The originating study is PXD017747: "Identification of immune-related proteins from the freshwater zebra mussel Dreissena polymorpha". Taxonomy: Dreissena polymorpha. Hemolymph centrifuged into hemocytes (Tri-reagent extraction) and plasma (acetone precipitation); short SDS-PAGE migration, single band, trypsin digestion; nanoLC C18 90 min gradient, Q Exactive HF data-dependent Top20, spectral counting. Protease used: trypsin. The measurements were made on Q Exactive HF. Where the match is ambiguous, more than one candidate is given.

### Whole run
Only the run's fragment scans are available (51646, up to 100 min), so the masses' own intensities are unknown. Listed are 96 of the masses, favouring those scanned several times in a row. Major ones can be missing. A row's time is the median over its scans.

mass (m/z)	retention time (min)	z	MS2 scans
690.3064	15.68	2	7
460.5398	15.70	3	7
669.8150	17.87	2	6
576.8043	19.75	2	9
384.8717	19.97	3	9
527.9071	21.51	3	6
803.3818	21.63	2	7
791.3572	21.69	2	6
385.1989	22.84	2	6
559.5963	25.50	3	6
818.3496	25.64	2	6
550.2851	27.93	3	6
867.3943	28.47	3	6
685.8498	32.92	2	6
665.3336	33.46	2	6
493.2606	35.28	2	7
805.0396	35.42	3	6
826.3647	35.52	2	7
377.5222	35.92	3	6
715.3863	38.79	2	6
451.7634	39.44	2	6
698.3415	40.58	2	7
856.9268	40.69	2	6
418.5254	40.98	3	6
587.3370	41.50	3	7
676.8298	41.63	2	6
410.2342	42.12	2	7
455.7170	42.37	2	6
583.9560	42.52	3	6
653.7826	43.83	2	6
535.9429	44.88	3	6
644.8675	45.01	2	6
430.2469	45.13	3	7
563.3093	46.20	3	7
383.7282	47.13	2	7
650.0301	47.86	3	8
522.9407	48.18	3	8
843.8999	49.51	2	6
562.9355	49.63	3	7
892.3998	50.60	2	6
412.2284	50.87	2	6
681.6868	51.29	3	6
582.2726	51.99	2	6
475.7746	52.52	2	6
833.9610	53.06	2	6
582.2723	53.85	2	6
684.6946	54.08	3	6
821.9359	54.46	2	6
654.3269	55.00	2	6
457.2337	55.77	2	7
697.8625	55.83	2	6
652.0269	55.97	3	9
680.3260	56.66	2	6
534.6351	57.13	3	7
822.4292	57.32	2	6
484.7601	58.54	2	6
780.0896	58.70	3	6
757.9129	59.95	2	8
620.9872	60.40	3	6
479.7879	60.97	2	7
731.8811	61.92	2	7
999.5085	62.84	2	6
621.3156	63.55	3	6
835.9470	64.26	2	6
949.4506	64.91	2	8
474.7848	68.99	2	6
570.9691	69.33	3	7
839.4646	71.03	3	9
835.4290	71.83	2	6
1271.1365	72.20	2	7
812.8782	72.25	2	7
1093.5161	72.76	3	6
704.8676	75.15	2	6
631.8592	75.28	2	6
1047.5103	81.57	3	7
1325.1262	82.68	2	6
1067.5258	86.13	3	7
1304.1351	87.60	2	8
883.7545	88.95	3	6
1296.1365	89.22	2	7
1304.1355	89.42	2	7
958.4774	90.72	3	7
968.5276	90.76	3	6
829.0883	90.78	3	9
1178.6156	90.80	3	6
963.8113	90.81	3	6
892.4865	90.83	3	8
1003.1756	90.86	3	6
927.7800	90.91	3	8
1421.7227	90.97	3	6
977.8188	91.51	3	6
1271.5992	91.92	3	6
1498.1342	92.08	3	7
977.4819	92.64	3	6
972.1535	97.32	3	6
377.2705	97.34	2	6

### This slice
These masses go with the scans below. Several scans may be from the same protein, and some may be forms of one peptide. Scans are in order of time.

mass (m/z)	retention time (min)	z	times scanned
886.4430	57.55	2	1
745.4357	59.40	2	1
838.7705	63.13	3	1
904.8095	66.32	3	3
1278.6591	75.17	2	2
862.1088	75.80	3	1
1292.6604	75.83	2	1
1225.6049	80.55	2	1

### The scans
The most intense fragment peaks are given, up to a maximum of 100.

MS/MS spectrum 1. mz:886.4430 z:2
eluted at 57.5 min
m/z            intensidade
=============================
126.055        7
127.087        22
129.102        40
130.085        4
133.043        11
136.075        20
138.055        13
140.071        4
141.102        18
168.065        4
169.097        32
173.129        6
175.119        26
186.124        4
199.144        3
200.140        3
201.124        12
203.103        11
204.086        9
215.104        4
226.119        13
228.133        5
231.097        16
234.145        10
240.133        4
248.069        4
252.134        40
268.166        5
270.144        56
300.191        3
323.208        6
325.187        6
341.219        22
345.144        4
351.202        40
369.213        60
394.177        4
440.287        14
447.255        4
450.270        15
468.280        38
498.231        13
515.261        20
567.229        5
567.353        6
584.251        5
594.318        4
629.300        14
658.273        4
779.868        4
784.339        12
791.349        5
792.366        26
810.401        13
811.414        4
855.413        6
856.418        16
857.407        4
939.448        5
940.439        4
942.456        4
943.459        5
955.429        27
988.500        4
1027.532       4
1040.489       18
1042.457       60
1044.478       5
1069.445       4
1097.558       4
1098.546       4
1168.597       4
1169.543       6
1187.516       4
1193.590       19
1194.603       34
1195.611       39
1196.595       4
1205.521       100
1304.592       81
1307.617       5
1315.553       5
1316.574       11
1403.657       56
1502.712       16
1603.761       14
Fragment ions:
  175.119 y1+
  515.261 y4+
  629.300 y5+
  792.366 y6+
  955.429 y7+
  1042.457 y8+
  1205.521 y9+
  1304.592 y10+
  1403.657 y11+
  1502.712 y12+
  1603.761 y13+
  169.097 b2+
  270.144 b3+
  369.213 b4+
  468.280 b5+
  567.353 b6+
  498.231 y4-NH3+
  1187.516 y9-H2O+
  252.134 b3-H2O+
  351.202 b4-H2O+
  450.270 b5-H2O+
  141.102 a2+
  341.219 a4+
  440.287 a5+
  173.129 internal TV-CO
  199.144 internal VV
  201.124 internal TV
  300.191 internal TVV
  136.075 Imm-Y
Potential peptides: {"PATVVVYSYYNPNER": "90%"}
Protein: Alpha-macroglobulin receptor-binding domain-containing protein (DPMN_108714, A0A9D4K9B6)

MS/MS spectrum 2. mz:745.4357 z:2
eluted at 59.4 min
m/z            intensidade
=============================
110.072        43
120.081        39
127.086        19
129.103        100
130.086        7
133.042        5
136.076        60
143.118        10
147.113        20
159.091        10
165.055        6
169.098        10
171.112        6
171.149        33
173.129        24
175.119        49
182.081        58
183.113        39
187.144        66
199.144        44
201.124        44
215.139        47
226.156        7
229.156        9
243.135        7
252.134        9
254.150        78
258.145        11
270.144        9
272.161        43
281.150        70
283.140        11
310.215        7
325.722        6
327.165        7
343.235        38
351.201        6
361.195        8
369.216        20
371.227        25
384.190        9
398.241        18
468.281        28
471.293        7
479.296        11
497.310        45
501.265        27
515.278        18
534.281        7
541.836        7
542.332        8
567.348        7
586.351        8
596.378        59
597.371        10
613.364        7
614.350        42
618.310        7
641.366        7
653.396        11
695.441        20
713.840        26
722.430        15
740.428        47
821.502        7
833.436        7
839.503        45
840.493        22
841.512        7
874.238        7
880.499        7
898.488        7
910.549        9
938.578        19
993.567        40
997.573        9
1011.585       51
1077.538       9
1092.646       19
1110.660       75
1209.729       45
Fragment ions:
  182.081 y1+
  281.150 y2+
  201.124 b2+
  272.161 b3+
  371.227 b4+
  515.278 b6+
  614.350 b7+
  839.503 b9+
  910.549 b10+
  1011.585 b11+
  1110.660 b12+
  1209.729 b13+
  479.296 y9-H2O++
  183.113 b2-H2O+
  254.150 b3-H2O+
  821.502 b9-H2O+
  993.567 b11-H2O+
  1092.646 b12-H2O+
  173.129 a2+
  343.235 a4+
  143.118 internal AV-CO
  169.098 internal PA
  171.112 internal AV
  171.149 internal VV-CO
  199.144 internal VV
  226.156 internal KP
  252.134 internal PAT-H2O
  258.145 internal SAV
  270.144 internal PAT
  369.216 internal PATV
  398.241 internal KPAT
  468.281 internal PATVV
  567.348 internal PATVVV
  136.076 Imm-Y
Potential peptides: {"ISAVSGVKPATVVVY": "99%"}
Protein: Alpha-macroglobulin receptor-binding domain-containing protein (DPMN_108714, A0A9D4K9B6)

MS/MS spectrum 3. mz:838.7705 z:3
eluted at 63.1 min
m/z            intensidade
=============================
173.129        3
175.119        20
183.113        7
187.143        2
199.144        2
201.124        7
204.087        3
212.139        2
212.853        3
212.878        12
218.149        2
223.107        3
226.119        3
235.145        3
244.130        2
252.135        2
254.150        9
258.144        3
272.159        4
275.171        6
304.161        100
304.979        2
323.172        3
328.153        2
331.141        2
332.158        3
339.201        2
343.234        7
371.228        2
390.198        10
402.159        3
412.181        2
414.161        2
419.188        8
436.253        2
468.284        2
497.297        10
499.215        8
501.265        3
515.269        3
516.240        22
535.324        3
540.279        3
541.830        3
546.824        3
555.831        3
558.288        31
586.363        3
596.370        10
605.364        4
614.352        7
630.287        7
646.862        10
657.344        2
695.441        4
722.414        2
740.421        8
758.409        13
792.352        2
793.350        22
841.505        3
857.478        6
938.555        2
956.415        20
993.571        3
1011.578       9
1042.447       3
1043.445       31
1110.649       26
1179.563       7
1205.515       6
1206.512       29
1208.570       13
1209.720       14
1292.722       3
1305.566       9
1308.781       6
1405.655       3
Against scan 2, this peptide measures about 1024.43 Da heavier. Shared peaks include that scan's b2+, b3+, b4+, b7+, b11+, b12+ and b13+. Shifted by that mass: that scan's y1+ to 1206.512 (y9+ here), y2+ to 1305.566 (y10+ here).
Fragment ions:
  175.119 y1+
  304.161 y2+
  419.188 y3+
  516.240 y4+
  630.287 y5+
  793.350 y6+
  956.415 y7+
  1043.445 y8+
  1206.512 y9+
  1305.566 y10+
  201.124 b2+
  272.159 b3+
  371.228 b4+
  614.352 b7+
  1011.578 b11+
  1110.649 b12+
  555.831 b12++
  1209.720 b13+
  605.364 b13++
  1308.781 b14+
  402.159 y3-NH3+
  499.215 y4-NH3+
  183.113 b2-H2O+
  254.150 b3-H2O+
  993.571 b11-H2O+
  497.297 b11-H2O++
  546.824 b12-H2O++
  173.129 a2+
  343.234 a4+
  199.144 internal VV
  226.119 internal VSG-H2O
  244.130 internal VSG
  258.144 internal SAV
  468.284 internal PATVV
Potential peptides: {"ISAVSGVKPATVVVYSYYNPN[Deamidated]ER": "98%"}
Protein: Alpha-macroglobulin receptor-binding domain-containing protein (DPMN_108714, A0A9D4K9B6)

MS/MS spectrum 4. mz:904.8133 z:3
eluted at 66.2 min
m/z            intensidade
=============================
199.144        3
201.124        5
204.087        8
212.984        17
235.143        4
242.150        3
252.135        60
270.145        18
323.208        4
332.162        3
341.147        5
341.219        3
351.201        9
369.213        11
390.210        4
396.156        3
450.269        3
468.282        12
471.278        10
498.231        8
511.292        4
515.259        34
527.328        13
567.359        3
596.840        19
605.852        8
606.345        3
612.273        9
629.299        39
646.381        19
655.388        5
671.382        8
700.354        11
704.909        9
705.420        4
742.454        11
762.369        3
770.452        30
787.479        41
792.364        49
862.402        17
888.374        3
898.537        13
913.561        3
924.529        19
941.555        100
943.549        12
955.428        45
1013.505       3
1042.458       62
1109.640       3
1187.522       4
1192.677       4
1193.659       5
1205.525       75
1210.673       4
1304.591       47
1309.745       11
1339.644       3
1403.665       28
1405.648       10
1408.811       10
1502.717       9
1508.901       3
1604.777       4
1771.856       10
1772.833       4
Compared with scan 1, this peptide measures about 940.55 Da heavier. Recurring here: that scan's y5+, y6+, y7+, y8+, y9+, y10+, y11+ and y12+. Moved by the same mass: scan 1's b2+ to 1109.640 (b11+ here), b3+ to 1210.673 (b12+ here), b4+ to 1309.745 (b13+ here), b5+ to 1408.811 (b14+ here).
Fragment ions:
  515.259 y4+
  629.299 y5+
  792.364 y6+
  955.428 y7+
  1042.458 y8+
  1205.525 y9+
  1304.591 y10+
  1403.665 y11+
  1502.717 y12+
  1771.856 y15+
  527.328 b5+
  671.382 b7+
  770.452 b8+
  941.555 b9+
  471.278 b9++
  1109.640 b11+
  1210.673 b12+
  605.852 b12++
  1309.745 b13+
  655.388 b13++
  1408.811 b14+
  704.909 b14++
  498.231 y4-NH3+
  612.273 y5-NH3+
  1187.522 y9-H2O+
  924.529 b9-NH3+
  511.292 b10-NH3++
  1192.677 b12-H2O+
  1193.659 b12-NH3+
  596.840 b12-H2O++
  646.381 b13-H2O++
  742.454 a8+
  913.561 a9+
  199.144 internal VV
  201.124 internal IS
  252.135 internal PAT-H2O
  270.145 internal PAT
  341.147 internal PNE
  369.213 internal PATV
  468.282 internal PATVV
Potential peptides: {"RISAVSGVK[Carbamyl]PATVVVYSYYNPNER": "90%"}
Protein: Alpha-macroglobulin receptor-binding domain-containing protein (DPMN_108714, A0A9D4K9B6)

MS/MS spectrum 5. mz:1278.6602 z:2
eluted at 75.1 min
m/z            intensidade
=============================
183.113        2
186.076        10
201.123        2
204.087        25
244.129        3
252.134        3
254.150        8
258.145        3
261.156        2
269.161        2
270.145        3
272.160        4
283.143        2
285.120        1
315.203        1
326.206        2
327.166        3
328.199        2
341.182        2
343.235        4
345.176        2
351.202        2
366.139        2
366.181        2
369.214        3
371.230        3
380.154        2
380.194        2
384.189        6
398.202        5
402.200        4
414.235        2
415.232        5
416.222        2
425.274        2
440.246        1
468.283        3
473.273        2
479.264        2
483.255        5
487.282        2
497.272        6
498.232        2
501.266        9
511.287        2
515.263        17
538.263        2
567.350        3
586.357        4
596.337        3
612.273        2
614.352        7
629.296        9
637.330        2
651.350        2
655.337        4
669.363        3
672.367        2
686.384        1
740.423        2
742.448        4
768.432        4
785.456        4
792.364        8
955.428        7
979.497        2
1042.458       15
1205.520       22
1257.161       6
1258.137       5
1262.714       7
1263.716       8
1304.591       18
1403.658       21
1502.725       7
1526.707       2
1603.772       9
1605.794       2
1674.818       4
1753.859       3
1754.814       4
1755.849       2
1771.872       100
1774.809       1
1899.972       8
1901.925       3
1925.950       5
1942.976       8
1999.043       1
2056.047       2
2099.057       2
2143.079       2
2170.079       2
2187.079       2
Relative to scan 4, this peptide measures about 156.11 Da lighter. Shared peaks include that scan's y6+, y7+, y8+, y9+, y10+, y11+, y12+ and y15+. Shifted by that mass: scan 4's b8+ to 614.352 (b7+ here), b9+ to 785.456 (b8+ here).
Fragment ions:
  515.263 y4+
  629.296 y5+
  792.364 y6+
  955.428 y7+
  1042.458 y8+
  1205.520 y9+
  1304.591 y10+
  1403.658 y11+
  1502.725 y12+
  1603.772 y13+
  1674.818 y14+
  1771.872 y15+
  1942.976 y16+
  2099.057 y18+
  201.123 b2+
  272.160 b3+
  371.230 b4+
  614.352 b7+
  785.456 b8+
  498.232 y4-NH3+
  612.273 y5-NH3+
  1753.859 y15-H2O+
  1925.950 y16-NH3+
  183.113 b2-H2O+
  254.150 b3-H2O+
  440.246 b5-H2O+
  497.272 b6-H2O+
  596.337 b7-H2O+
  768.432 b8-NH3+
  343.235 a4+
  586.357 a7+
  244.129 internal VSG
  252.134 internal PAT-H2O
  258.145 internal SAV
  269.161 internal K[Carbamyl]P
  270.145 internal PAT
  328.199 internal GVK[Carbamyl]
  345.176 internal SAVS
  369.214 internal PATV
  415.232 internal SGVK[Carbamyl]
  468.283 internal PATVV
  567.350 internal PATVVV
Potential peptides: {"ISAVSGVK[Carbamyl]PATVVVYSYYNPNER": "90%"}
Protein: Alpha-macroglobulin receptor-binding domain-containing protein (DPMN_108714, A0A9D4K9B6)

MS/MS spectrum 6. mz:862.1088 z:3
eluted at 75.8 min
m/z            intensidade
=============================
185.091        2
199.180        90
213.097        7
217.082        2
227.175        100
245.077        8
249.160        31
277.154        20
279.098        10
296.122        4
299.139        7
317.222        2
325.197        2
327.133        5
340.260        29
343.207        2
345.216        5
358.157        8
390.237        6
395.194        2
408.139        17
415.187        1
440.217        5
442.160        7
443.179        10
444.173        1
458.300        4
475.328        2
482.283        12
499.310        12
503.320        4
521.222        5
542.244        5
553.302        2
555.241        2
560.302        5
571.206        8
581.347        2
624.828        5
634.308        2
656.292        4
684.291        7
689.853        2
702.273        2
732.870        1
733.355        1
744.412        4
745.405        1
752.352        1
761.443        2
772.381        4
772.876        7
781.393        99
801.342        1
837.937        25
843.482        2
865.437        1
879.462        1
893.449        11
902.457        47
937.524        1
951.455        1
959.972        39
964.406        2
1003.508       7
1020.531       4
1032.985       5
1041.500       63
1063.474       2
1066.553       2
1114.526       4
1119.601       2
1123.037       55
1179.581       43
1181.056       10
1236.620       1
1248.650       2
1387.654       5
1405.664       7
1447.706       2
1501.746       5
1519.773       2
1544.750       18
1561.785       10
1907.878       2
Fragment ions:
  499.310 y4+
  761.443 y6+
  1020.531 y8+
  1119.601 y9+
  560.302 y9++
  1248.650 y10+
  624.828 y10++
  732.870 y12++
  1561.785 y13+
  781.393 y13++
  837.937 y14++
  902.457 y15++
  959.972 y16++
  1041.500 y17++
  1123.037 y18++
  1179.581 y19++
  227.175 b2+
  340.260 b3+
  503.320 b4+
  482.283 y4-NH3+
  581.347 y5-NH3+
  744.412 y6-NH3+
  843.482 y7-NH3+
  1003.508 y8-NH3+
  1544.750 y13-NH3+
  772.381 y13-H2O++
  772.876 y13-NH3++
  893.449 y15-H2O++
  951.455 y16-NH3++
  1032.985 y17-NH3++
  1114.526 y18-NH3++
  1447.706 b12-H2O+
  199.180 a2+
  475.328 a4+
  185.091 internal PS
  217.082 internal SE
  245.077 internal DE
  249.160 internal LY-CO
  277.154 internal LY
  279.098 internal YD
  299.139 internal YY-CO
  325.197 internal PAR
  327.133 internal YY
  390.237 internal ILY
  408.139 internal YDE
  440.217 internal LYY
  442.160 internal YYD
  443.179 internal PSEE
  521.222 internal YDEI
  542.244 internal PSEEV
  553.302 internal ILYY
  555.241 internal LYYD
  571.206 internal YYDE
  702.273 internal PSEEVC[Carbamidomethyl]
Potential peptides: {"LILYYDEIPSEEVC[Carbamidomethyl]VYVPARR": "99%"}
Protein: Alpha-macroglobulin receptor-binding domain-containing protein (DPMN_108714, A0A9D4K9B6)

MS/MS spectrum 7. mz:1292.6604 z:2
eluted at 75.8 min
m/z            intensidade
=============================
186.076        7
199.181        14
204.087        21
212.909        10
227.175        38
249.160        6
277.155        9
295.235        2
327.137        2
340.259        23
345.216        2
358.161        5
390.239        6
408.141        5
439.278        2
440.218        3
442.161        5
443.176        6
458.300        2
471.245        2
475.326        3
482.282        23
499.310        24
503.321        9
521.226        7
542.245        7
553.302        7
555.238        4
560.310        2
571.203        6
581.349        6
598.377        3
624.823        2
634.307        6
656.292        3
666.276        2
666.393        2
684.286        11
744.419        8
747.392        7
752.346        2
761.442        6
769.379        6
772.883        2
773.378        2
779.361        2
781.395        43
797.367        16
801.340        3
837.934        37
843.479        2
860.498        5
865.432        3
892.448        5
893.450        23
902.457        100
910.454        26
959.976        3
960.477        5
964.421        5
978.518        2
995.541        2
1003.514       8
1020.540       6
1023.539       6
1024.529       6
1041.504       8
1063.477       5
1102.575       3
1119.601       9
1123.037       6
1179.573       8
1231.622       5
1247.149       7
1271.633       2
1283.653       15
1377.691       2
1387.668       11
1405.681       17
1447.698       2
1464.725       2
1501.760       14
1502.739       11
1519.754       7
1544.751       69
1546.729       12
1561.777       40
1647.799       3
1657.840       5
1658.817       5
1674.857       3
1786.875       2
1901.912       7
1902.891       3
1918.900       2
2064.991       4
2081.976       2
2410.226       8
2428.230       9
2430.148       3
Same neutral mass as scan 6, in a different charge state and at about the same time. Recurring here: that scan's y13+, y13++, y14++, y15++, y16++, y17++, y18++ and y19++.
Fragment ions:
  499.310 y4+
  598.377 y5+
  761.442 y6+
  1020.540 y8+
  1119.601 y9+
  624.823 y10++
  1377.691 y11+
  1464.725 y12+
  1561.777 y13+
  781.395 y13++
  1674.857 y14+
  837.934 y14++
  902.457 y15++
  959.976 y16++
  2081.976 y17+
  1041.504 y17++
  1123.037 y18++
  1179.573 y19++
  227.175 b2+
  340.259 b3+
  503.321 b4+
  666.393 b5+
  910.454 b7+
  1023.539 b8+
  482.282 y4-NH3+
  581.349 y5-NH3+
  744.419 y6-NH3+
  843.479 y7-NH3+
  1003.514 y8-NH3+
  1231.622 y10-NH3+
  1544.751 y13-NH3+
  772.883 y13-NH3++
  1657.840 y14-NH3+
  1786.875 y15-NH3+
  893.450 y15-H2O++
  1901.912 y16-NH3+
  892.448 b7-H2O+
  1102.575 b9-H2O+
  1447.698 b12-H2O+
  199.181 a2+
  475.326 a4+
  995.541 a8+
  1283.653 prec-H2O++
  249.160 internal LY-CO
  277.155 internal LY
  358.161 internal DEI
  390.239 internal ILY
  408.141 internal YDE
  440.218 internal LYY
  442.161 internal YYD
  443.176 internal PSEE
  521.226 internal YDEI
  542.245 internal PSEEV
  553.302 internal ILYY
  571.203 internal YYDE
  773.378 y13-NH3++ 13C
  960.477 y16++ 13C
Potential peptides: {"LILYYDEIPSEEVC[Carbamidomethyl]VYVPARR": "99%"}
Protein: Alpha-macroglobulin receptor-binding domain-containing protein (DPMN_108714, A0A9D4K9B6)

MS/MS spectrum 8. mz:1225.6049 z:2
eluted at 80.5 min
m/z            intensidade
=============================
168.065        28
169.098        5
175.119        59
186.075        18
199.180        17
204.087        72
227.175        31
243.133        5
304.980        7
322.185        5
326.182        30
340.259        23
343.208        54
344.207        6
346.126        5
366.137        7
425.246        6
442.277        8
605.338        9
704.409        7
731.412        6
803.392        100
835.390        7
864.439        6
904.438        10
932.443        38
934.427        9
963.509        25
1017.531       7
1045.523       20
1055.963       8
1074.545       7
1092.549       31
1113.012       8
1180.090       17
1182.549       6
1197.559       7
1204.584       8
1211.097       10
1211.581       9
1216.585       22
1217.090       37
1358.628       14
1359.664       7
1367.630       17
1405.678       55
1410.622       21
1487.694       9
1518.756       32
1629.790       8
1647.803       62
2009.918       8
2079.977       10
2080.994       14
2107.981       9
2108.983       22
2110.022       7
Compared with scan 6, this peptide measures about 134.11 Da lighter. Recurring here: scan 6's b2+ and b3+. Shifted by that mass, divided by the ion's charge: that scan's y18++ to 1055.963 (y17++ here).
Fragment ions:
  175.119 y1+
  343.208 y3+
  442.277 y4+
  605.338 y5+
  704.409 y6+
  864.439 y7+
  963.509 y8+
  1092.549 y9+
  1405.678 y12+
  1518.756 y13+
  1647.803 y14+
  1055.963 y17++
  227.175 b2+
  340.259 b3+
  803.392 b6+
  932.443 b7+
  1045.523 b8+
  1487.694 b12+
  2107.981 b17+
  326.182 y3-NH3+
  425.246 y4-NH3+
  1074.545 y9-H2O+
  1629.790 y14-H2O+
  1211.581 b10-H2O+
  199.180 a2+
  904.438 a7+
  1017.531 a8+
  1216.585 prec-H2O++
  1217.090 prec-NH3++
  169.098 internal PA
  243.133 internal EI
  346.126 internal SEE
  2108.983 b17+ 13C
Potential peptides: {"LILYYDEIPSEEVC[Carbamidomethyl]VYVPAR with a sodium ion in place of a proton (+21.982 Da) (unlocalised)": "90%"}
Protein: Alpha-macroglobulin receptor-binding domain-containing protein (DPMN_108714, A0A9D4K9B6)

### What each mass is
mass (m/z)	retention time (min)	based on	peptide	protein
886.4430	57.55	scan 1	PATVVVYSYYNPNER	Alpha-macroglobulin receptor-binding domain-containing protein (A0A9D4K9B6)
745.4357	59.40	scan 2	ISAVSGVKPATVVVY	Alpha-macroglobulin receptor-binding domain-containing protein (A0A9D4K9B6)
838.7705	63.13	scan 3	ISAVSGVKPATVVVYSYYNPN[Deamidated]ER	Alpha-macroglobulin receptor-binding domain-containing protein (A0A9D4K9B6)
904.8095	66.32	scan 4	RISAVSGVK[Carbamyl]PATVVVYSYYNPNER	Alpha-macroglobulin receptor-binding domain-containing protein (A0A9D4K9B6)
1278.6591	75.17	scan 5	ISAVSGVK[Carbamyl]PATVVVYSYYNPNER	Alpha-macroglobulin receptor-binding domain-containing protein (A0A9D4K9B6)
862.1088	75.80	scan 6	LILYYDEIPSEEVC[Carbamidomethyl]VYVPARR	Alpha-macroglobulin receptor-binding domain-containing protein (A0A9D4K9B6)
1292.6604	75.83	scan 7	LILYYDEIPSEEVC[Carbamidomethyl]VYVPARR	Alpha-macroglobulin receptor-binding domain-containing protein (A0A9D4K9B6)
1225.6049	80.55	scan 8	LILYYDEIPSEEVC[Carbamidomethyl]VYVPAR + a sodium ion in place of a proton (+21.982 Da) (site open)	Alpha-macroglobulin receptor-binding domain-containing protein (A0A9D4K9B6)

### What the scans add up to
- Scans 1, 2, 3, 4, 5, 6, 7 and 8: 6 peptides of Alpha-macroglobulin receptor-binding domain-containing protein (DPMN_108714, A0A9D4K9B6). These scans cover residues 251-294 of its 332 residues.